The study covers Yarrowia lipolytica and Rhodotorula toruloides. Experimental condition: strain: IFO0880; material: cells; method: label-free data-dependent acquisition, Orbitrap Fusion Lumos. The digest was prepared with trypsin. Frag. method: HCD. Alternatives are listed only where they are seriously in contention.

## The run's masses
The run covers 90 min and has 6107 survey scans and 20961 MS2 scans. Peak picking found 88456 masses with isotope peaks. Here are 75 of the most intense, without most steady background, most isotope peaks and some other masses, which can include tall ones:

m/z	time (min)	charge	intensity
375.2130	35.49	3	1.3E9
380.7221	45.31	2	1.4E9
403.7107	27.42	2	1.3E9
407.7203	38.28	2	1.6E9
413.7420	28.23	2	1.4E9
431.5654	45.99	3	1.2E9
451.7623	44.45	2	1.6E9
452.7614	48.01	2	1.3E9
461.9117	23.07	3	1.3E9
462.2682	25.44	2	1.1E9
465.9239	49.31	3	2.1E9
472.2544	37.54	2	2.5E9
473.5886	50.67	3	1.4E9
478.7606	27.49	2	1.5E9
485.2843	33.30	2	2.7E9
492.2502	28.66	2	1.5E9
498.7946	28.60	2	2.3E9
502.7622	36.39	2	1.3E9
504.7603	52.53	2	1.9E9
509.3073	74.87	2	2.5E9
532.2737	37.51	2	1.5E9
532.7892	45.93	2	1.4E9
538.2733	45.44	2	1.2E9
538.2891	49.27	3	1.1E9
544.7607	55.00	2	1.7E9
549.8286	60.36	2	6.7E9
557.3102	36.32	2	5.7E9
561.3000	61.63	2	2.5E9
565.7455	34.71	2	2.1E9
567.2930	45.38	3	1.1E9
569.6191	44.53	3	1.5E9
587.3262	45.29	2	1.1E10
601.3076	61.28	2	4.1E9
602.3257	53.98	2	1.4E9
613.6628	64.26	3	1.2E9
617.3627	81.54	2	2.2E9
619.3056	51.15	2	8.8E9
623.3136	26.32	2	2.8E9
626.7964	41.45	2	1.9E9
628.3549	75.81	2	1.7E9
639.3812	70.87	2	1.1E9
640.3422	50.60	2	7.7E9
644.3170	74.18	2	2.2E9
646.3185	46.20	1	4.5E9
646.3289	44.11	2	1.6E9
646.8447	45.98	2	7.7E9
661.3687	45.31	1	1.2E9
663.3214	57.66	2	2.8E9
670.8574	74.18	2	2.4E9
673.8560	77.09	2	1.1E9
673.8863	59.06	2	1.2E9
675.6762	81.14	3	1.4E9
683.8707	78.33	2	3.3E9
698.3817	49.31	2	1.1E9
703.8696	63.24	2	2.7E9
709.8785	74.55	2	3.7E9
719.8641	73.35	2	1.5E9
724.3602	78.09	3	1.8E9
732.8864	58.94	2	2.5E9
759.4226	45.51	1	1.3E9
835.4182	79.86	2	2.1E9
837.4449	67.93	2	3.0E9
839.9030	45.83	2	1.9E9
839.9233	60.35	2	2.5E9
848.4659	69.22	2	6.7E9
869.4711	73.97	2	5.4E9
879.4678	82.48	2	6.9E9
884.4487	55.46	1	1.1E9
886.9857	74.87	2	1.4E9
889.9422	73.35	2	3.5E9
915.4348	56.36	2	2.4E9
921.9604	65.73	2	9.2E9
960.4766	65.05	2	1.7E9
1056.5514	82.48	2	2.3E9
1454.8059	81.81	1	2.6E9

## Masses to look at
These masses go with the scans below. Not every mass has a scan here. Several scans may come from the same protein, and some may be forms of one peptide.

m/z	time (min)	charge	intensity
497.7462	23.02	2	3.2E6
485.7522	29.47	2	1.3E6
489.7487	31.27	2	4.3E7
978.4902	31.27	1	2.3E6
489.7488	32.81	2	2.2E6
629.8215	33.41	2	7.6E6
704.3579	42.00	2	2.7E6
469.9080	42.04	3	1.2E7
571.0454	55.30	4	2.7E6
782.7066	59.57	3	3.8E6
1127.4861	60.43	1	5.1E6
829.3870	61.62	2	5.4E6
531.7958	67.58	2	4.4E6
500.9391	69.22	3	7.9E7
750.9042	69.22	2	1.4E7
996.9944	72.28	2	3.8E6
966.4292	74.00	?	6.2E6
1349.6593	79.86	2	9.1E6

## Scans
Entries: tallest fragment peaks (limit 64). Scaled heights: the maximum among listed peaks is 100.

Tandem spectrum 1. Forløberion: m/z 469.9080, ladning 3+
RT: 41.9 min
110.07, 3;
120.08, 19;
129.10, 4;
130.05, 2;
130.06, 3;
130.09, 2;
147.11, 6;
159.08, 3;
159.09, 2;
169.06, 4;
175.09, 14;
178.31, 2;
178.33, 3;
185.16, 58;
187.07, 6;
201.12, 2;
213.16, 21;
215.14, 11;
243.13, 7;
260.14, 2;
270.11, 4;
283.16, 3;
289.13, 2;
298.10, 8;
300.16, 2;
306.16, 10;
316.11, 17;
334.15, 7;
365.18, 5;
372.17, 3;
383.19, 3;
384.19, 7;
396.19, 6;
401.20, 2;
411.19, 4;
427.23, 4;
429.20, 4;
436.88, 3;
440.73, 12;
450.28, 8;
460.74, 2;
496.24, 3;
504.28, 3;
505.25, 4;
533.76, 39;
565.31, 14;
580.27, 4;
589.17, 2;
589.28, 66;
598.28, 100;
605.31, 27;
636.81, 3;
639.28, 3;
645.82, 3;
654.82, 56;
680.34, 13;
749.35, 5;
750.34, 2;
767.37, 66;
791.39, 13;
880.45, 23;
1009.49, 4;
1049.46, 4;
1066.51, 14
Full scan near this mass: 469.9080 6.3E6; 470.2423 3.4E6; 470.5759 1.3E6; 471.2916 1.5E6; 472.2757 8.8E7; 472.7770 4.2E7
Rank 1: VLEGEISDDRFK, firm, 99%
Peak annotations:
110.07, 3 <?>;
120.08, 19 <imm F>;
129.10, 4 <y1-H2O+>;
130.05, 2 <?>;
130.06, 3 <?>;
130.09, 2 <y1-NH3+>;
147.11, 6 <y1+>;
159.08, 3 <internal-EG-CO>;
159.09, 2 <?>;
169.06, 4 <internal-EG-H2O>;
175.09, 14 <?>;
178.31, 2 <?>;
178.33, 3 <?>;
185.16, 58 <a2+>;
187.07, 6 <internal-EG>;
201.12, 2 <internal-IS>;
213.16, 21 <b2+>;
215.14, 11 <internal-LE-CO>;
243.13, 7 <internal-LE>;
260.14, 2 <?>;
270.11, 4 <?>;
283.16, 3 <y4++>;
289.13, 2 <?>;
298.10, 8 <internal-EGE-H2O>;
300.16, 2 <internal-LEG>;
306.16, 10 <?>;
316.11, 17 <internal-EGE>;
334.15, 7 <?>;
365.18, 5 <?>;
372.17, 3 <?>;
383.19, 3 <?>;
384.19, 7 <y6++>;
396.19, 6 <?>;
401.20, 2 <?>;
411.19, 4 <?>;
427.23, 4 <?>;
429.20, 4 <internal-LEGE>;
436.88, 3 <y11+++>;
440.73, 12 <y7++>;
450.28, 8 <y3+>;
460.74, 2 <?>;
496.24, 3 <y8-H2O++>;
504.28, 3 <?>;
505.25, 4 <y8++>;
533.76, 39 <y9++>;
565.31, 14 <y4+>;
580.27, 4 <?>;
589.17, 2 <?>;
589.28, 66 <y10-H2O++>;
598.28, 100 <y10++>;
605.31, 27 <?>;
636.81, 3 <?>;
639.28, 3 <?>;
645.82, 3 <y11-H2O++>;
654.82, 56 <y11++>;
680.34, 13 <y5+>;
749.35, 5 <y6-H2O+>;
750.34, 2 <y6-NH3+>;
767.37, 66 <y6+>;
791.39, 13 <?>;
880.45, 23 <y7+>;
1009.49, 4 <y8+>;
1049.46, 4 <?>;
1066.51, 14 <y9+>

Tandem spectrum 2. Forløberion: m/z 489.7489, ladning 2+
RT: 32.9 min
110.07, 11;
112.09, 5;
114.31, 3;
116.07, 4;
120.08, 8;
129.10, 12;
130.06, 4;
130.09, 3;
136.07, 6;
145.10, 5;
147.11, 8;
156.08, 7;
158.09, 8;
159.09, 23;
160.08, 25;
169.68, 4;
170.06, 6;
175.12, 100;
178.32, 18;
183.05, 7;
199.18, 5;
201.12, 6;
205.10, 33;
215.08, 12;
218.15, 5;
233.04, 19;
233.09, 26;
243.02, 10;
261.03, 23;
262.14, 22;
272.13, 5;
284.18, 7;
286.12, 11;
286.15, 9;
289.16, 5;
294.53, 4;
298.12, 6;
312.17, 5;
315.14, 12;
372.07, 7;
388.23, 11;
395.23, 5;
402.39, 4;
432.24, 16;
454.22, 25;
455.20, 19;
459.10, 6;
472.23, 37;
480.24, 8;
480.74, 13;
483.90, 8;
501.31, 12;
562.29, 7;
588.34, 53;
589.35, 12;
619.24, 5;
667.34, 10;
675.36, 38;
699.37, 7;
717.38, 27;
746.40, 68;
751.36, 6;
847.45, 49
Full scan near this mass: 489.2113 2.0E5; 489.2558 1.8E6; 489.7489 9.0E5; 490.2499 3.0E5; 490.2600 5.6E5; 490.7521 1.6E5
Rank 1: MTASGVGLDK, firm, 99%
Peak annotations:
110.07, 11 <?>;
112.09, 5 <?>;
114.31, 3 <?>;
116.07, 4 <?>;
120.08, 8 <?>;
129.10, 12 <y1-H2O+>;
130.06, 4 <?>;
130.09, 3 <y1-NH3+>;
136.07, 6 <?>;
145.10, 5 <?>;
147.11, 8 <y1+>;
156.08, 7 <?>;
158.09, 8 <?>;
159.09, 23 <?>;
160.08, 25 <?>;
169.68, 4 <?>;
170.06, 6 <?>;
175.12, 100 <?>;
178.32, 18 <?>;
183.05, 7 <?>;
199.18, 5 <?>;
201.12, 6 <?>;
205.10, 33 <a2+>;
215.08, 12 <b2-H2O+>;
218.15, 5 <?>;
233.04, 19 <?>;
233.09, 26 <b2+>;
243.02, 10 <?>;
261.03, 23 <?>;
262.14, 22 <y2+>;
272.13, 5 <?>;
284.18, 7 <?>;
286.12, 11 <b3-H2O+>;
286.15, 9 <?>;
289.16, 5 <?>;
294.53, 4 <?>;
298.12, 6 <?>;
312.17, 5 <?>;
315.14, 12 <?>;
372.07, 7 <?>;
388.23, 11 <?>;
395.23, 5 <?>;
402.39, 4 <?>;
432.24, 16 <y4+>;
454.22, 25 <?>;
455.20, 19 <?>;
459.10, 6 <?>;
472.23, 37 <?>;
480.24, 8 <?>;
480.74, 13 <p-H2O++>;
483.90, 8 <?>;
501.31, 12 <?>;
562.29, 7 <?>;
588.34, 53 <y6+>;
589.35, 12 <?>;
619.24, 5 <?>;
667.34, 10 <?>;
675.36, 38 <y7+>;
699.37, 7 <?>;
717.38, 27 <?>;
746.40, 68 <y8+>;
751.36, 6 <?>;
847.45, 49 <y9+>

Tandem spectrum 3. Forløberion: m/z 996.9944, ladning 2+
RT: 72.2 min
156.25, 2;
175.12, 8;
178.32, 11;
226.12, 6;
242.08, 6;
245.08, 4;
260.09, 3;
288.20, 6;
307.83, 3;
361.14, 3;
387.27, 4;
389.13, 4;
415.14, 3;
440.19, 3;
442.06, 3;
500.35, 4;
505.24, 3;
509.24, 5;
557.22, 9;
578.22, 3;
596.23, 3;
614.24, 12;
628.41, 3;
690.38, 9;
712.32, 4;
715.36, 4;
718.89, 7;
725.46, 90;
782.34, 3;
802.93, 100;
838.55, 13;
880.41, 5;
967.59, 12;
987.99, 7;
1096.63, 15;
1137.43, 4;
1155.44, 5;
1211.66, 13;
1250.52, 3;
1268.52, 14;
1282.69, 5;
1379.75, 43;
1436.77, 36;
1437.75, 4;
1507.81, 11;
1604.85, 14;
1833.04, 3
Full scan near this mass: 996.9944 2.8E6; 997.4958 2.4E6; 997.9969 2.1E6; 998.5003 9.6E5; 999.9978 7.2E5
Rank 1: GSDEPAGPADEEIPGALVLR, firm, 99%
Peak annotations:
156.25, 2 <?>;
175.12, 8 <y1+>;
178.32, 11 <?>;
226.12, 6 <internal-PAG>;
242.08, 6 <b3-H2O+>;
245.08, 4 <internal-DE>;
260.09, 3 <b3+>;
288.20, 6 <y2+>;
307.83, 3 <?>;
361.14, 3 <a4+>;
387.27, 4 <y3+>;
389.13, 4 <b4+>;
415.14, 3 <?>;
440.19, 3 <?>;
442.06, 3 <?>;
500.35, 4 <y4+>;
505.24, 3 <?>;
509.24, 5 <internal-PAGPAD>;
557.22, 9 <b6+>;
578.22, 3 <?>;
596.23, 3 <b7-H2O+>;
614.24, 12 <b7+>;
628.41, 3 <y6+>;
690.38, 9 <y13++>;
712.32, 4 <?>;
715.36, 4 <?>;
718.89, 7 <y14++>;
725.46, 90 <y7+>;
782.34, 3 <b9+>;
802.93, 100 <y16++>;
838.55, 13 <y8+>;
880.41, 5 <?>;
967.59, 12 <y9+>;
987.99, 7 <p-H2O++>;
1096.63, 15 <y10+>;
1137.43, 4 <b12-H2O+>;
1155.44, 5 <b12+>;
1211.66, 13 <y11+>;
1250.52, 3 <b13-H2O+>;
1268.52, 14 <b13+>;
1282.69, 5 <y12+>;
1379.75, 43 <y13+>;
1436.77, 36 <y14+>;
1437.75, 4 <?>;
1507.81, 11 <y15+>;
1604.85, 14 <y16+>;
1833.04, 3 <?>

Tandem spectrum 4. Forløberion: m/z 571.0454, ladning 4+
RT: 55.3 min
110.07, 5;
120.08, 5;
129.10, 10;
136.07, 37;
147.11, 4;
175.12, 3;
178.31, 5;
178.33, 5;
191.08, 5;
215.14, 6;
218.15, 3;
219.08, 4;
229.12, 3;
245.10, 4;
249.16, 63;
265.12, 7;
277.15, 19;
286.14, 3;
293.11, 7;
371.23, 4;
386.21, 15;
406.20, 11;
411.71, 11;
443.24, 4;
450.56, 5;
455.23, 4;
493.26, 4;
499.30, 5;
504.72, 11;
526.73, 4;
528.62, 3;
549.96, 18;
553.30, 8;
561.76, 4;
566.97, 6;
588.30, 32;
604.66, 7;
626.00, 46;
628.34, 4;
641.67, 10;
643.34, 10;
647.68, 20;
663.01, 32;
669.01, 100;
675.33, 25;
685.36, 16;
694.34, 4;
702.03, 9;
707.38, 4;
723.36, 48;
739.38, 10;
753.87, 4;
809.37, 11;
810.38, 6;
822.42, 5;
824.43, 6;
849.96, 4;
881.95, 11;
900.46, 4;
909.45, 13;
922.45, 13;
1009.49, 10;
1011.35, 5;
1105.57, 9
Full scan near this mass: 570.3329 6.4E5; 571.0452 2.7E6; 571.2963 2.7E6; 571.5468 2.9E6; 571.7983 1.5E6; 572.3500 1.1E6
Rank 1: LYELDGLKPM[Oxidation]PVSHGEIPGGR, firm, 99%
Peak annotations:
110.07, 5 <imm H>;
120.08, 5 <?>;
129.10, 10 <?>;
136.07, 37 <imm Y>;
147.11, 4 <?>;
175.12, 3 <y1+>;
178.31, 5 <?>;
178.33, 5 <?>;
191.08, 5 <?>;
215.14, 6 <?>;
218.15, 3 <?>;
219.08, 4 <?>;
229.12, 3 <internal-LD>;
245.10, 4 <internal-PM[Oxidation]>;
249.16, 63 <a2+>;
265.12, 7 <internal-YE-CO>;
277.15, 19 <b2+>;
286.14, 3 <internal-LDG>;
293.11, 7 <internal-YE>;
371.23, 4 <?>;
386.21, 15 <y4+>;
406.20, 11 <b3+>;
411.71, 11 <y8++>;
443.24, 4 <?>;
450.56, 5 <y13+++>;
455.23, 4 <y9++>;
493.26, 4 <y14+++>;
499.30, 5 <y5+>;
504.72, 11 <?>;
526.73, 4 <?>;
528.62, 3 <?>;
549.96, 18 <y16+++>;
553.30, 8 <?>;
561.76, 4 <?>;
566.97, 6 <?>;
588.30, 32 <y17+++>;
604.66, 7 <?>;
626.00, 46 <y18+++>;
628.34, 4 <y6+>;
641.67, 10 <?>;
643.34, 10 <?>;
647.68, 20 <?>;
663.01, 32 <?>;
669.01, 100 <y19+++>;
675.33, 25 <y13++>;
685.36, 16 <y7+>;
694.34, 4 <?>;
702.03, 9 <?>;
707.38, 4 <y14-CH4SO++>;
723.36, 48 <y20+++>;
739.38, 10 <y14++>;
753.87, 4 <?>;
809.37, 11 <?>;
810.38, 6 <?>;
822.42, 5 <y8+>;
824.43, 6 <y16++>;
849.96, 4 <?>;
881.95, 11 <y17++>;
900.46, 4 <?>;
909.45, 13 <y9+>;
922.45, 13 <?>;
1009.49, 10 <?>;
1011.35, 5 <?>;
1105.57, 9 <y11+>

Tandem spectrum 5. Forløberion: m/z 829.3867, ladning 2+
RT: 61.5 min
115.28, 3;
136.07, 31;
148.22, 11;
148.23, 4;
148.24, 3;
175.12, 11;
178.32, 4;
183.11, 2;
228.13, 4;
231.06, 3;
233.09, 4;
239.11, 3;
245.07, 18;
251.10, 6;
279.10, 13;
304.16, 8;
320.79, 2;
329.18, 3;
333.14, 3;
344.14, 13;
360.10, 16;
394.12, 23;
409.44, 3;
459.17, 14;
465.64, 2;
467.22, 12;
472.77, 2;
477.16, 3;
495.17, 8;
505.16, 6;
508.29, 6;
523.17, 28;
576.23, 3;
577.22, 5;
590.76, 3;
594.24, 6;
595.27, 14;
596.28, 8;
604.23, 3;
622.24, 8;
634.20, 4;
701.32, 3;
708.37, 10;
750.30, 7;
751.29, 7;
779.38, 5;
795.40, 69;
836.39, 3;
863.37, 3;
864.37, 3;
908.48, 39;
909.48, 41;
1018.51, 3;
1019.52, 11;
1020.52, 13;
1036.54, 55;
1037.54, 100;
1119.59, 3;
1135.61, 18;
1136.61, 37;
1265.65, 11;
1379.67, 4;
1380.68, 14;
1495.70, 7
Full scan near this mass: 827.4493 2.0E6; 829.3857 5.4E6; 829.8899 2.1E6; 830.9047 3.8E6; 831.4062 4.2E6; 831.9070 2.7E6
Rank 1: YDDEVQISLQYER, firm, 99%
Peak annotations:
115.28, 3 <?>;
136.07, 31 <imm Y>;
148.22, 11 <?>;
148.23, 4 <?>;
148.24, 3 <?>;
175.12, 11 <y1+>;
178.32, 4 <?>;
183.11, 2 <?>;
228.13, 4 <internal-VQ>;
231.06, 3 <internal-DD>;
233.09, 4 <?>;
239.11, 3 <?>;
245.07, 18 <internal-DE>;
251.10, 6 <a2+>;
279.10, 13 <b2+>;
304.16, 8 <y2+>;
320.79, 2 <?>;
329.18, 3 <internal-QIS>;
333.14, 3 <?>;
344.14, 13 <internal-DEV>;
360.10, 16 <internal-DDE>;
394.12, 23 <b3+>;
409.44, 3 <?>;
459.17, 14 <internal-DDEV>;
465.64, 2 <?>;
467.22, 12 <y3+>;
472.77, 2 <?>;
477.16, 3 <?>;
495.17, 8 <a4+>;
505.16, 6 <b4-H2O+>;
508.29, 6 <?>;
523.17, 28 <b4+>;
576.23, 3 <?>;
577.22, 5 <?>;
590.76, 3 <?>;
594.24, 6 <a5+>;
595.27, 14 <?>;
596.28, 8 <?>;
604.23, 3 <b5-H2O+>;
622.24, 8 <b5+>;
634.20, 4 <?>;
701.32, 3 <?>;
708.37, 10 <y5+>;
750.30, 7 <b6+>;
751.29, 7 <?>;
779.38, 5 <?>;
795.40, 69 <y6+>;
836.39, 3 <?>;
863.37, 3 <b7+>;
864.37, 3 <b7+ isotope>;
908.48, 39 <y7+>;
909.48, 41 <y7+ isotope>;
1018.51, 3 <?>;
1019.52, 11 <y8-NH3+>;
1020.52, 13 <y8-NH3+ isotope>;
1036.54, 55 <y8+>;
1037.54, 100 <?>;
1119.59, 3 <?>;
1135.61, 18 <y9+>;
1136.61, 37 <?>;
1265.65, 11 <?>;
1379.67, 4 <y11+>;
1380.68, 14 <?>;
1495.70, 7 <?>

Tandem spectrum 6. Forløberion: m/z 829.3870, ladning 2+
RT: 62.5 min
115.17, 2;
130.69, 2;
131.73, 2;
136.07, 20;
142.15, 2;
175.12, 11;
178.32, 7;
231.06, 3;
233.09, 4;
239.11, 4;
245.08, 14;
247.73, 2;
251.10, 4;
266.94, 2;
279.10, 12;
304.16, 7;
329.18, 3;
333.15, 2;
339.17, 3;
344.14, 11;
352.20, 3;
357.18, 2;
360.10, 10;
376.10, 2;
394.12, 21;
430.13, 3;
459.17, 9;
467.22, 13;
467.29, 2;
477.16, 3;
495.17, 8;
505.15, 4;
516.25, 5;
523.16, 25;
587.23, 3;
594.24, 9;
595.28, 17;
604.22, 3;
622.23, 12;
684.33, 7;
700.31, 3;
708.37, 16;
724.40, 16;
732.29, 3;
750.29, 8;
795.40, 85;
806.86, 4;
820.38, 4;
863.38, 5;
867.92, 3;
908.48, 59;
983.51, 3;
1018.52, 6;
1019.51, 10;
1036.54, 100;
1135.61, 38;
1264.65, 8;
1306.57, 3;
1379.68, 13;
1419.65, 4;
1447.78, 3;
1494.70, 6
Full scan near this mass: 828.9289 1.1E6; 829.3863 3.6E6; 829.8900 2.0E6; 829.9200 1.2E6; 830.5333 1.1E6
The same precursor as scan 5. Shared peaks include scan 5's y2+, y3+, y5+, y6+, y7+, y8+, y9+ and y11+.
Rank 1: YDDEVQISLQYER, firm, 99%
Peak annotations:
115.17, 2 <?>;
130.69, 2 <?>;
131.73, 2 <?>;
136.07, 20 <imm Y>;
142.15, 2 <?>;
175.12, 11 <y1+>;
178.32, 7 <?>;
231.06, 3 <internal-DD>;
233.09, 4 <?>;
239.11, 4 <?>;
245.08, 14 <internal-DE>;
247.73, 2 <?>;
251.10, 4 <a2+>;
266.94, 2 <?>;
279.10, 12 <b2+>;
304.16, 7 <y2+>;
329.18, 3 <internal-QIS>;
333.15, 2 <?>;
339.17, 3 <internal-EVQ-H2O>;
344.14, 11 <internal-DEV>;
352.20, 3 <?>;
357.18, 2 <internal-EVQ>;
360.10, 10 <internal-DDE>;
376.10, 2 <?>;
394.12, 21 <b3+>;
430.13, 3 <?>;
459.17, 9 <internal-DDEV>;
467.22, 13 <y3+>;
467.29, 2 <?>;
477.16, 3 <?>;
495.17, 8 <a4+>;
505.15, 4 <b4-H2O+>;
516.25, 5 <?>;
523.16, 25 <b4+>;
587.23, 3 <?>;
594.24, 9 <a5+>;
595.28, 17 <y4+>;
604.22, 3 <b5-H2O+>;
622.23, 12 <b5+>;
684.33, 7 <?>;
700.31, 3 <?>;
708.37, 16 <y5+>;
724.40, 16 <?>;
732.29, 3 <?>;
750.29, 8 <b6+>;
795.40, 85 <y6+>;
806.86, 4 <?>;
820.38, 4 <p-H2O++>;
863.38, 5 <b7+>;
867.92, 3 <?>;
908.48, 59 <y7+>;
983.51, 3 <?>;
1018.52, 6 <y8-H2O+>;
1019.51, 10 <y8-NH3+>;
1036.54, 100 <y8+>;
1135.61, 38 <y9+>;
1264.65, 8 <y10+>;
1306.57, 3 <?>;
1379.68, 13 <y11+>;
1419.65, 4 <?>;
1447.78, 3 <?>;
1494.70, 6 <y12+>

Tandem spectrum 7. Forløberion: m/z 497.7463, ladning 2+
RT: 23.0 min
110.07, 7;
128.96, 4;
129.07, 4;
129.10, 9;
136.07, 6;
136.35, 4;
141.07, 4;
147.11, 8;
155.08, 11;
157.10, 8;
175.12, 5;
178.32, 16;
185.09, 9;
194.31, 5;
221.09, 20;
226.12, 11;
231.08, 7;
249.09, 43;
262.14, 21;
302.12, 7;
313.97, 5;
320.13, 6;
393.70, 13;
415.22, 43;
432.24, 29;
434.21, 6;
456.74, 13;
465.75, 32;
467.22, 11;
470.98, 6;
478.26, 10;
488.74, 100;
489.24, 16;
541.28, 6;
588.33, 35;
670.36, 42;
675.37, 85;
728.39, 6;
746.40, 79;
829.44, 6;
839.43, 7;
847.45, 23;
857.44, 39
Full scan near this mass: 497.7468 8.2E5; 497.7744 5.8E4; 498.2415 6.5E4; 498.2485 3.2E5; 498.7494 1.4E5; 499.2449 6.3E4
Compared with scan 2, this peptide measures about 15.99 Da heavier. The peaks in common include that scan's y1+, y2+, y4+, y6+, y7+, y8+ and y9+. Moved by the same mass: that scan's b2+ to 249.09.
Rank 1: M[Oxidation]TASGVGLDK, firm, 99%
Peak annotations:
110.07, 7 <?>;
128.96, 4 <?>;
129.07, 4 <?>;
129.10, 9 <y1-H2O+>;
136.07, 6 <?>;
136.35, 4 <?>;
141.07, 4 <?>;
147.11, 8 <y1+>;
155.08, 11 <?>;
157.10, 8 <internal-GV>;
175.12, 5 <?>;
178.32, 16 <?>;
185.09, 9 <b2-CH4SO+>;
194.31, 5 <?>;
221.09, 20 <a2+>;
226.12, 11 <?>;
231.08, 7 <b2-H2O+>;
249.09, 43 <b2+>;
262.14, 21 <y2+>;
302.12, 7 <b3-H2O+>;
313.97, 5 <?>;
320.13, 6 <b3+>;
393.70, 13 <?>;
415.22, 43 <?>;
432.24, 29 <y4+>;
434.21, 6 <?>;
456.74, 13 <?>;
465.75, 32 <p-CH4SO++>;
467.22, 11 <?>;
470.98, 6 <?>;
478.26, 10 <?>;
488.74, 100 <p-H2O++>;
489.24, 16 <p-NH3++>;
541.28, 6 <?>;
588.33, 35 <y6+>;
670.36, 42 <?>;
675.37, 85 <y7+>;
728.39, 6 <y8-H2O+>;
746.40, 79 <y8+>;
829.44, 6 <y9-H2O+>;
839.43, 7 <?>;
847.45, 23 <y9+>;
857.44, 39 <?>

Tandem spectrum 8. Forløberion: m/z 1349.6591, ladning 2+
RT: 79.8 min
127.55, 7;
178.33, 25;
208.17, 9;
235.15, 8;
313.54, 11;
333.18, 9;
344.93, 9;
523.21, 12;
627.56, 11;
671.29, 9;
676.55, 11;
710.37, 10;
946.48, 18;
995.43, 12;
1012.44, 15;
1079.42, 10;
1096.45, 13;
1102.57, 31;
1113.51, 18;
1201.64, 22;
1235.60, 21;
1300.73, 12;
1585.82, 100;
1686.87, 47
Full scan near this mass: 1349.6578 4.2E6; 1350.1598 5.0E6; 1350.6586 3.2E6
Rank 1: GGNPDVMNNITPGMVVGVNTDVIAGEK, good, 90%
Peak annotations:
127.55, 7 <?>;
178.33, 25 <?>;
208.17, 9 <?>;
235.15, 8 <?>;
313.54, 11 <?>;
333.18, 9 <y3+>;
344.93, 9 <?>;
523.21, 12 <b6-NH3+>;
627.56, 11 <?>;
671.29, 9 <b7+>;
676.55, 11 <?>;
710.37, 10 <?>;
946.48, 18 <y9+>;
995.43, 12 <b10-NH3+>;
1012.44, 15 <b10+>;
1079.42, 10 <?>;
1096.45, 13 <b11-NH3+>;
1102.57, 31 <y11+>;
1113.51, 18 <b11+>;
1201.64, 22 <y12+>;
1235.60, 21 <y24++>;
1300.73, 12 <y13+>;
1585.82, 100 <y16+>;
1686.87, 47 <y17+>

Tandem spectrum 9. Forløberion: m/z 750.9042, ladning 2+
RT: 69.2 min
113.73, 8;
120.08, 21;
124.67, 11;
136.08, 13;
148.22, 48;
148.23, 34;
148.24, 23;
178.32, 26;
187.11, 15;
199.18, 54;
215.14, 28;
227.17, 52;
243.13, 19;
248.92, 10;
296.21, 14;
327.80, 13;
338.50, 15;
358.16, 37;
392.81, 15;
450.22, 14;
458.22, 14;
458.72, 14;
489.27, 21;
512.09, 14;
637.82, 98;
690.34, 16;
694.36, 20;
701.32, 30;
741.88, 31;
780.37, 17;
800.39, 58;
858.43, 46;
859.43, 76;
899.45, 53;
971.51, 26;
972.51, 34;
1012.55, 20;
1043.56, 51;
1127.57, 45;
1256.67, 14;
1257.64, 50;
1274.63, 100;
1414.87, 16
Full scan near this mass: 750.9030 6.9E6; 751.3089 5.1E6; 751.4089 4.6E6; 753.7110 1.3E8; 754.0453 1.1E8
Rank 1: ILFDLVVNHTSDK, firm, 99%
Peak annotations:
113.73, 8 <?>;
120.08, 21 <imm F>;
124.67, 11 <?>;
136.08, 13 <?>;
148.22, 48 <?>;
148.23, 34 <?>;
148.24, 23 <?>;
178.32, 26 <?>;
187.11, 15 <?>;
199.18, 54 <a2+>;
215.14, 28 <?>;
227.17, 52 <b2+>;
243.13, 19 <?>;
248.92, 10 <?>;
296.21, 14 <?>;
327.80, 13 <?>;
338.50, 15 <?>;
358.16, 37 <?>;
392.81, 15 <?>;
450.22, 14 <y4+>;
458.22, 14 <?>;
458.72, 14 <?>;
489.27, 21 <b4+>;
512.09, 14 <?>;
637.82, 98 <y11++>;
690.34, 16 <?>;
694.36, 20 <y12++>;
701.32, 30 <y6+>;
741.88, 31 <?>;
780.37, 17 <?>;
800.39, 58 <y7+>;
858.43, 46 <?>;
859.43, 76 <?>;
899.45, 53 <y8+>;
971.51, 26 <?>;
972.51, 34 <?>;
1012.55, 20 <y9+>;
1043.56, 51 <?>;
1127.57, 45 <y10+>;
1256.67, 14 <?>;
1257.64, 50 <?>;
1274.63, 100 <y11+>;
1414.87, 16 <?>

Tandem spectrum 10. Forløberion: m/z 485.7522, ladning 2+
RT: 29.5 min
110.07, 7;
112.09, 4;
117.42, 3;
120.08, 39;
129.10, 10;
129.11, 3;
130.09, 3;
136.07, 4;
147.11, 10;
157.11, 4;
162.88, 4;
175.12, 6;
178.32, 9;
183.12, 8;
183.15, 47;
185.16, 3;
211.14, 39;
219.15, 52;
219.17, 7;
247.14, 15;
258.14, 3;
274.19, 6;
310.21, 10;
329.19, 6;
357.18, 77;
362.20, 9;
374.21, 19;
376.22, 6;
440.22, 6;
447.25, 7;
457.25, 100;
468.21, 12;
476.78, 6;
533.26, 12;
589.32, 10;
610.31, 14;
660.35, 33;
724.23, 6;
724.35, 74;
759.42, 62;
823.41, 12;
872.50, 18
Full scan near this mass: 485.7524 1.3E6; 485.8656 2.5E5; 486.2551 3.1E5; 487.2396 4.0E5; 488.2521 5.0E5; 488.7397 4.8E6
Rank 1: FVNYAAGTK, firm, 99%
Peak annotations:
110.07, 7 <?>;
112.09, 4 <?>;
117.42, 3 <?>;
120.08, 39 <imm F>;
129.10, 10 <y1-H2O+>;
129.11, 3 <?>;
130.09, 3 <y1-NH3+>;
136.07, 4 <imm Y>;
147.11, 10 <y1+>;
157.11, 4 <?>;
162.88, 4 <?>;
175.12, 6 <?>;
178.32, 9 <?>;
183.12, 8 <?>;
183.15, 47 <?>;
185.16, 3 <?>;
211.14, 39 <?>;
219.15, 52 <a2+>;
219.17, 7 <?>;
247.14, 15 <b2+>;
258.14, 3 <?>;
274.19, 6 <?>;
310.21, 10 <?>;
329.19, 6 <?>;
357.18, 77 <?>;
362.20, 9 <?>;
374.21, 19 <?>;
376.22, 6 <?>;
440.22, 6 <?>;
447.25, 7 <y5+>;
457.25, 100 <?>;
468.21, 12 <?>;
476.78, 6 <?>;
533.26, 12 <?>;
589.32, 10 <?>;
610.31, 14 <y6+>;
660.35, 33 <?>;
724.23, 6 <?>;
724.35, 74 <y7+>;
759.42, 62 <?>;
823.41, 12 <y8+>;
872.50, 18 <?>

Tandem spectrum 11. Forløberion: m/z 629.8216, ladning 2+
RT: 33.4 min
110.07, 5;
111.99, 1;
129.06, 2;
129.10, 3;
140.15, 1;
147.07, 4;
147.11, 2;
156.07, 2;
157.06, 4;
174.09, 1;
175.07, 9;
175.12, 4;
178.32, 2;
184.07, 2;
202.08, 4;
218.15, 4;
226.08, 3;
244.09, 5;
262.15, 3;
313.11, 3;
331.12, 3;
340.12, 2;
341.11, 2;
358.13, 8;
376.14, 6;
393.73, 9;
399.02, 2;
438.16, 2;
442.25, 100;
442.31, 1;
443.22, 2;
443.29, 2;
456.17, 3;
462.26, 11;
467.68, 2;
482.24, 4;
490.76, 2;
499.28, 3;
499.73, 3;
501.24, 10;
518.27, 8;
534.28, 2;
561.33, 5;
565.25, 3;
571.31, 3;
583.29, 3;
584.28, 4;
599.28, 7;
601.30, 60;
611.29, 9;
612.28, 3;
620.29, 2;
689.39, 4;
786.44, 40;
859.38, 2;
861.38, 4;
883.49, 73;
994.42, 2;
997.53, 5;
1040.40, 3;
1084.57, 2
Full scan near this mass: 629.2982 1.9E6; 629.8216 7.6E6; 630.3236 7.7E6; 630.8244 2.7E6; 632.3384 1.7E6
Rank 1: SSSNPPQVSLSR, firm, 99%
Peak annotations:
110.07, 5 <?>;
111.99, 1 <?>;
129.06, 2 <?>;
129.10, 3 <?>;
140.15, 1 <?>;
147.07, 4 <a2+>;
147.11, 2 <?>;
156.07, 2 <?>;
157.06, 4 <b2-H2O+>;
174.09, 1 <internal-SN-CO>;
175.07, 9 <b2+>;
175.12, 4 <y1+>;
178.32, 2 <?>;
184.07, 2 <internal-SN-H2O>;
202.08, 4 <internal-SN>;
218.15, 4 <?>;
226.08, 3 <?>;
244.09, 5 <b3-H2O+>;
262.15, 3 <y2+>;
313.11, 3 <?>;
331.12, 3 <?>;
340.12, 2 <?>;
341.11, 2 <?>;
358.13, 8 <b4-H2O+>;
376.14, 6 <b4+>;
393.73, 9 <y7++>;
399.02, 2 <?>;
438.16, 2 <?>;
442.25, 100 <y8++>;
442.31, 1 <?>;
443.22, 2 <?>;
443.29, 2 <?>;
456.17, 3 <b5-NH3+>;
462.26, 11 <y4+>;
467.68, 2 <?>;
482.24, 4 <?>;
490.76, 2 <y9-NH3++>;
499.28, 3 <y9++>;
499.73, 3 <?>;
501.24, 10 <?>;
518.27, 8 <?>;
534.28, 2 <y10-NH3++>;
561.33, 5 <y5+>;
565.25, 3 <?>;
571.31, 3 <?>;
583.29, 3 <?>;
584.28, 4 <?>;
599.28, 7 <?>;
601.30, 60 <?>;
611.29, 9 <?>;
612.28, 3 <?>;
620.29, 2 <?>;
689.39, 4 <y6+>;
786.44, 40 <y7+>;
859.38, 2 <?>;
861.38, 4 <?>;
883.49, 73 <y8+>;
994.42, 2 <?>;
997.53, 5 <y9+>;
1040.40, 3 <?>;
1084.57, 2 <y10+>

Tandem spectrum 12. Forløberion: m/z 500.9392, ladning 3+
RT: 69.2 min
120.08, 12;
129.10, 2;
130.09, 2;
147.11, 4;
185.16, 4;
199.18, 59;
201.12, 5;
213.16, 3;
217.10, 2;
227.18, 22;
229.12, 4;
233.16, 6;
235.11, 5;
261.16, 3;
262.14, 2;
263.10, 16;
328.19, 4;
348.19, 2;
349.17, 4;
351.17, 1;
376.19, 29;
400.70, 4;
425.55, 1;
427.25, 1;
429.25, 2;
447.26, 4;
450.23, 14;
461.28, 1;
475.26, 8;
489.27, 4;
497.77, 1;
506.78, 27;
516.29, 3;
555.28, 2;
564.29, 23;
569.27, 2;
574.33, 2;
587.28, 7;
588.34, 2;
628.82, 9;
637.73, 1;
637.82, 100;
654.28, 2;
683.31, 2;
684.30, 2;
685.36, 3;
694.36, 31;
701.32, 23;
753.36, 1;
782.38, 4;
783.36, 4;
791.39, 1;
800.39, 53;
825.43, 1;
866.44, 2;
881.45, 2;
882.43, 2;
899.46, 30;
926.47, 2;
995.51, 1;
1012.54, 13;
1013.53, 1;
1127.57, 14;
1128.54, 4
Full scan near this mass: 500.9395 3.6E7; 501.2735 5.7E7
The same neutral mass as scan 9, at another charge and at about the same time. The peaks in common include scan 9's b4+, y6+, y7+, y8+, y9+, y10+, y11++ and y12++.
Rank 1: ILFDLVVNHTSDK, firm, 99%
Peak annotations:
120.08, 12 <imm F>;
129.10, 2 <y1-H2O+>;
130.09, 2 <y1-NH3+>;
147.11, 4 <y1+>;
185.16, 4 <internal-LV-CO>;
199.18, 59 <a2+>;
201.12, 5 <internal-DL-CO>;
213.16, 3 <internal-LV>;
217.10, 2 <?>;
227.18, 22 <b2+>;
229.12, 4 <internal-DL>;
233.16, 6 <internal-LF-CO>;
235.11, 5 <internal-FD-CO>;
261.16, 3 <internal-LF>;
262.14, 2 <y2+>;
263.10, 16 <internal-FD>;
328.19, 4 <internal-DLV>;
348.19, 2 <?>;
349.17, 4 <y3+>;
351.17, 1 <?>;
376.19, 29 <internal-LFD>;
400.70, 4 <y7++>;
425.55, 1 <y11+++>;
427.25, 1 <internal-DLVV>;
429.25, 2 <?>;
447.26, 4 <?>;
450.23, 14 <?>;
461.28, 1 <a4+>;
475.26, 8 <internal-FDLV>;
489.27, 4 <b4+>;
497.77, 1 <y9-H2O++>;
506.78, 27 <y9++>;
516.29, 3 <?>;
555.28, 2 <y10-H2O++>;
564.29, 23 <y10++>;
569.27, 2 <y5-H2O+>;
574.33, 2 <?>;
587.28, 7 <y5+>;
588.34, 2 <?>;
628.82, 9 <y11-H2O++>;
637.73, 1 <?>;
637.82, 100 <y11++>;
654.28, 2 <?>;
683.31, 2 <y6-H2O+>;
684.30, 2 <y6-NH3+>;
685.36, 3 <y12-H2O++>;
694.36, 31 <y12++>;
701.32, 23 <y6+>;
753.36, 1 <?>;
782.38, 4 <y7-H2O+>;
783.36, 4 <y7-NH3+>;
791.39, 1 <?>;
800.39, 53 <y7+>;
825.43, 1 <?>;
866.44, 2 <?>;
881.45, 2 <y8-H2O+>;
882.43, 2 <y8-NH3+>;
899.46, 30 <y8+>;
926.47, 2 <?>;
995.51, 1 <y9-NH3+>;
1012.54, 13 <y9+>;
1013.53, 1 <?>;
1127.57, 14 <y10+>;
1128.54, 4 <?>

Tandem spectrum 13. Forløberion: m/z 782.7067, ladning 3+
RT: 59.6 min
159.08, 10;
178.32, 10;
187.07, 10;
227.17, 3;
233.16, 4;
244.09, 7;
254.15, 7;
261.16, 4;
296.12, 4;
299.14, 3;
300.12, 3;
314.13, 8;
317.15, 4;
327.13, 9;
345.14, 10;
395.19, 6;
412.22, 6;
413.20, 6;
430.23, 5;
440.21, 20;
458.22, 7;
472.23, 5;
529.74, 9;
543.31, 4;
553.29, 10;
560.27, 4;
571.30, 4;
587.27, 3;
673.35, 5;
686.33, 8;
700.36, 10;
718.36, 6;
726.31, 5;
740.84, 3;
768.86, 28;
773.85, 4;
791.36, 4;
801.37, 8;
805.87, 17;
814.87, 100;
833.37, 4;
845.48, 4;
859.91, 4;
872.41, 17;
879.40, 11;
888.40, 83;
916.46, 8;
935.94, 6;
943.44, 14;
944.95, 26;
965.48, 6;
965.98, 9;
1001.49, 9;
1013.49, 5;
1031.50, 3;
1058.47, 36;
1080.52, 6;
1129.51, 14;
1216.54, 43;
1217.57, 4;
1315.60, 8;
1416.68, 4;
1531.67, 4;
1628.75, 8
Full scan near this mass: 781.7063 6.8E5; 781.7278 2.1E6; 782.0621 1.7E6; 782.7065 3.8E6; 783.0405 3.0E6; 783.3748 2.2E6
Rank 1: GEGTIIFPDTVSADAADETHTAK, firm, 99%
Peak annotations:
159.08, 10 <a2+>;
178.32, 10 <?>;
187.07, 10 <b2+>;
227.17, 3 <internal-II>;
233.16, 4 <internal-IF-CO>;
244.09, 7 <b3+>;
254.15, 7 <?>;
261.16, 4 <internal-IF>;
296.12, 4 <internal-PDT-H2O>;
299.14, 3 <?>;
300.12, 3 <?>;
314.13, 8 <internal-PDT>;
317.15, 4 <a4+>;
327.13, 9 <b4-H2O+>;
345.14, 10 <b4+>;
395.19, 6 <?>;
412.22, 6 <?>;
413.20, 6 <internal-PDTV>;
430.23, 5 <a5+>;
440.21, 20 <b5-H2O+>;
458.22, 7 <b5+>;
472.23, 5 <y9++>;
529.74, 9 <y10++>;
543.31, 4 <a6+>;
553.29, 10 <b6-H2O+>;
560.27, 4 <?>;
571.30, 4 <b6+>;
587.27, 3 <?>;
673.35, 5 <?>;
686.33, 8 <?>;
700.36, 10 <b7-H2O+>;
718.36, 6 <?>;
726.31, 5 <?>;
740.84, 3 <?>;
768.86, 28 <?>;
773.85, 4 <?>;
791.36, 4 <?>;
801.37, 8 <y7+>;
805.87, 17 <y16-H2O++>;
814.87, 100 <y16++>;
833.37, 4 <?>;
845.48, 4 <?>;
859.91, 4 <?>;
872.41, 17 <y8+>;
879.40, 11 <y17-H2O++>;
888.40, 83 <y17++>;
916.46, 8 <?>;
935.94, 6 <y18-H2O++>;
943.44, 14 <y9+>;
944.95, 26 <y18++>;
965.48, 6 <?>;
965.98, 9 <?>;
1001.49, 9 <y19++>;
1013.49, 5 <b10-H2O+>;
1031.50, 3 <b10+>;
1058.47, 36 <y10+>;
1080.52, 6 <y21++>;
1129.51, 14 <y11+>;
1216.54, 43 <y12+>;
1217.57, 4 <?>;
1315.60, 8 <y13+>;
1416.68, 4 <?>;
1531.67, 4 <y15+>;
1628.75, 8 <y16+>

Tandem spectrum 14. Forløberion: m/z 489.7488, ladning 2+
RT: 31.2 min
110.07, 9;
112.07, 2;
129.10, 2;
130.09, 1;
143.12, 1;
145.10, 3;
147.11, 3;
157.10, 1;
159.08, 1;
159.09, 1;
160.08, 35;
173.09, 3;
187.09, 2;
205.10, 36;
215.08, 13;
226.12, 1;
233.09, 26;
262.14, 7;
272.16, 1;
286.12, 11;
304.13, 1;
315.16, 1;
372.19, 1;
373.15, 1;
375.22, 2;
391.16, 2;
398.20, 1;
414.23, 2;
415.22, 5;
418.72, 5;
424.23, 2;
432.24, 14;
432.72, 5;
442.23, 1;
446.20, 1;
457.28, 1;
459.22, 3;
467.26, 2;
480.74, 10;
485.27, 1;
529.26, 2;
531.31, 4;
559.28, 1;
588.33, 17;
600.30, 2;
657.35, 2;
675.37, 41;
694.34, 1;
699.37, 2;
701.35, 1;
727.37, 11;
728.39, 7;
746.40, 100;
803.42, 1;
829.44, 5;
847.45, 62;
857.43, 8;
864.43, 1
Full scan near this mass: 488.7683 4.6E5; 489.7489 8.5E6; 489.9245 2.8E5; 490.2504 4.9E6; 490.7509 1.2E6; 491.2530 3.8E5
The same precursor as scan 2, but 2 min earlier. Recurring here: that scan's b2+, y1+, y2+, y4+, y6+, y7+, y8+ and y9+.
Rank 1: MTASGVGLDK, firm, 99%
Peak annotations:
110.07, 9 <?>;
112.07, 2 <?>;
129.10, 2 <y1-H2O+>;
130.09, 1 <y1-NH3+>;
143.12, 1 <?>;
145.10, 3 <internal-TA-CO>;
147.11, 3 <y1+>;
157.10, 1 <internal-GV>;
159.08, 1 <internal-AS>;
159.09, 1 <?>;
160.08, 35 <?>;
173.09, 3 <internal-TA>;
187.09, 2 <?>;
205.10, 36 <a2+>;
215.08, 13 <b2-H2O+>;
226.12, 1 <?>;
233.09, 26 <b2+>;
262.14, 7 <y2+>;
272.16, 1 <?>;
286.12, 11 <b3-H2O+>;
304.13, 1 <b3+>;
315.16, 1 <internal-ASGV>;
372.19, 1 <?>;
373.15, 1 <b4-H2O+>;
375.22, 2 <y3+>;
391.16, 2 <b4+>;
398.20, 1 <?>;
414.23, 2 <y4-H2O+>;
415.22, 5 <?>;
418.72, 5 <?>;
424.23, 2 <y9++>;
432.24, 14 <y4+>;
432.72, 5 <?>;
442.23, 1 <?>;
446.20, 1 <?>;
457.28, 1 <?>;
459.22, 3 <?>;
467.26, 2 <?>;
480.74, 10 <p-H2O++>;
485.27, 1 <?>;
529.26, 2 <?>;
531.31, 4 <y5+>;
559.28, 1 <?>;
588.33, 17 <y6+>;
600.30, 2 <?>;
657.35, 2 <y7-H2O+>;
675.37, 41 <y7+>;
694.34, 1 <?>;
699.37, 2 <?>;
701.35, 1 <?>;
727.37, 11 <?>;
728.39, 7 <y8-H2O+>;
746.40, 100 <y8+>;
803.42, 1 <?>;
829.44, 5 <y9-H2O+>;
847.45, 62 <y9+>;
857.43, 8 <?>;
864.43, 1 <?>

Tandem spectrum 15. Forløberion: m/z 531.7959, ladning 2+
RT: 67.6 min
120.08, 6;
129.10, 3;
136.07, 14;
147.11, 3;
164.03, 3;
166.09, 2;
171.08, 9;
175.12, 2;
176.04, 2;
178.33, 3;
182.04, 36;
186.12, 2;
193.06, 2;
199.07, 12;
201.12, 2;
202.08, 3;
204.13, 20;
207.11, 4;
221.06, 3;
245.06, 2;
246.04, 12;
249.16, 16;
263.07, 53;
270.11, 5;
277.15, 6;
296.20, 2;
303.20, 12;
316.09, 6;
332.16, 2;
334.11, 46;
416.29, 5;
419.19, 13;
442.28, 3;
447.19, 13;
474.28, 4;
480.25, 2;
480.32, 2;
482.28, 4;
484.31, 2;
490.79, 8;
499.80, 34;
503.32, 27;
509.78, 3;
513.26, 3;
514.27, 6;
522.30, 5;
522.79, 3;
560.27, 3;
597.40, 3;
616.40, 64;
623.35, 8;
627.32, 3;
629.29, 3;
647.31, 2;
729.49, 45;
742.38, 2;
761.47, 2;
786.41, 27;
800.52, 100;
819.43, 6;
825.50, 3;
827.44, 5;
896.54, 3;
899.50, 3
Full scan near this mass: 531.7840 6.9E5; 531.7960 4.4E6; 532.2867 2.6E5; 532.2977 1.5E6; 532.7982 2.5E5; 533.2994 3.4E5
Rank 1: DM[Oxidation]AILSLVGK, firm, 99%
Peak annotations:
120.08, 6 <?>;
129.10, 3 <y1-H2O+>;
136.07, 14 <?>;
147.11, 3 <y1+>;
164.03, 3 <?>;
166.09, 2 <?>;
171.08, 9 <?>;
175.12, 2 <?>;
176.04, 2 <?>;
178.33, 3 <?>;
182.04, 36 <?>;
186.12, 2 <y2-H2O+>;
193.06, 2 <?>;
199.07, 12 <b2-CH4SO+>;
201.12, 2 <internal-LS>;
202.08, 3 <?>;
204.13, 20 <y2+>;
207.11, 4 <?>;
221.06, 3 <?>;
245.06, 2 <b2-H2O+>;
246.04, 12 <?>;
249.16, 16 <?>;
263.07, 53 <b2+>;
270.11, 5 <b3-CH4SO+>;
277.15, 6 <?>;
296.20, 2 <?>;
303.20, 12 <y3+>;
316.09, 6 <b3-H2O+>;
332.16, 2 <internal-M[Oxidation]AI>;
334.11, 46 <b3+>;
416.29, 5 <y4+>;
419.19, 13 <a4+>;
442.28, 3 <y9-CH4SO++>;
447.19, 13 <b4+>;
474.28, 4 <y9++>;
480.25, 2 <?>;
480.32, 2 <?>;
482.28, 4 <?>;
484.31, 2 <?>;
490.79, 8 <?>;
499.80, 34 <p-CH4SO++>;
503.32, 27 <y5+>;
509.78, 3 <?>;
513.26, 3 <?>;
514.27, 6 <?>;
522.30, 5 <?>;
522.79, 3 <p-H2O++>;
560.27, 3 <b5+>;
597.40, 3 <?>;
616.40, 64 <y6+>;
623.35, 8 <?>;
627.32, 3 <?>;
629.29, 3 <b6-H2O+>;
647.31, 2 <b6+>;
729.49, 45 <y7+>;
742.38, 2 <b7-H2O+>;
761.47, 2 <?>;
786.41, 27 <?>;
800.52, 100 <y8+>;
819.43, 6 <?>;
825.50, 3 <?>;
827.44, 5 <?>;
896.54, 3 <?>;
899.50, 3 <?>

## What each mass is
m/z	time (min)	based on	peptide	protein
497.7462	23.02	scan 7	M[Oxidation]TASGVGLDK	aspartate kinase (A0A0K3CCC1)
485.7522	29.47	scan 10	FVNYAAGTK	BY PROTMAP: gi|472586906|gb|EMS24405.1| survival factor 1 [Rhodosporidium toruloides NP11] gi|647394915|emb|CDR36150.1| RHTO0S01e15368g1_1 [Rhodosporidium toruloides] (A0A0K3C8N7)
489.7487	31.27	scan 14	MTASGVGLDK	aspartate kinase (A0A0K3CCC1)
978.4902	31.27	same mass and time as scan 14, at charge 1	MTASGVGLDK	aspartate kinase (A0A0K3CCC1)
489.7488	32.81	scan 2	MTASGVGLDK	aspartate kinase (A0A0K3CCC1)
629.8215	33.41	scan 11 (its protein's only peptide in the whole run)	SSSNPPQVSLSR	Ubiquitin-like domain-containing protein (A0A0K3CS56) (rests on one peptide)
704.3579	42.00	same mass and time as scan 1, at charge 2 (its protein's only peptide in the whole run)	VLEGEISDDRFK	BY PROTMAP: gi|647401482|emb|CDR47751.1| RHTO0S15e01508g1_1 [Rhodosporidium toruloides] (A0A0K3CI98) (rests on one peptide)
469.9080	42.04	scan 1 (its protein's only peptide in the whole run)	VLEGEISDDRFK	BY PROTMAP: gi|647401482|emb|CDR47751.1| RHTO0S15e01508g1_1 [Rhodosporidium toruloides] (A0A0K3CI98) (rests on one peptide)
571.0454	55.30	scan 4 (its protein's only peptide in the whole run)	LYELDGLKPM[Oxidation]PVSHGEIPGGR	Ubiquitin carboxyl-terminal hydrolase (A0A061B5S5) (rests on one peptide)
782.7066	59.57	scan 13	GEGTIIFPDTVSADAADETHTAK	aspartate kinase (A0A0K3CCC1)
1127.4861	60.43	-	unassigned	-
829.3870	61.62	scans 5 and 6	YDDEVQISLQYER	BY PROTMAP: gi|472586906|gb|EMS24405.1| survival factor 1 [Rhodosporidium toruloides NP11] gi|647394915|emb|CDR36150.1| RHTO0S01e15368g1_1 [Rhodosporidium toruloides] (A0A0K3C8N7)
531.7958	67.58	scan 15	DM[Oxidation]AILSLVGK	aspartate kinase (A0A0K3CCC1)
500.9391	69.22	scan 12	ILFDLVVNHTSDK	Glycoside hydrolase superfamily (A0A2T0AJ65)
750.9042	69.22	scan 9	ILFDLVVNHTSDK	Glycoside hydrolase superfamily (A0A2T0AJ65)
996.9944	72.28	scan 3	GSDEPAGPADEEIPGALVLR	urease (A0A0K3CR89)
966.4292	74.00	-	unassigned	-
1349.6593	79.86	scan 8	GGNPDVMNNITPGMVVGVNTDVIAGEK	urease (A0A0K3CR89)

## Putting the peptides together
- Scans 2, 7, 13, 14 and 15: 3 peptides of aspartate kinase (FGENESH: predicted gene_6.162, A0A0K3CCC1). These scans cover residues 121-130, 384-406 and 513-522 of its 586 residues.
- Scans 3 and 8: 2 peptides of urease (FGENESH: predicted gene_15.132, A0A0K3CR89). These scans cover residues 132-151 and 383-409 of its 869 residues.
- Scans 5, 6 and 10: 2 peptides of BY PROTMAP: gi|472586906|gb|EMS24405.1| survival factor 1 [Rhodosporidium toruloides NP11] gi|647394915|emb|CDR36150.1| RHTO0S01e15368g1_1 [Rhodosporidium toruloides] (FGENESH: predicted gene_1.706, A0A0K3C8N7). These scans cover residues 134-146 and 377-385 of its 424 residues.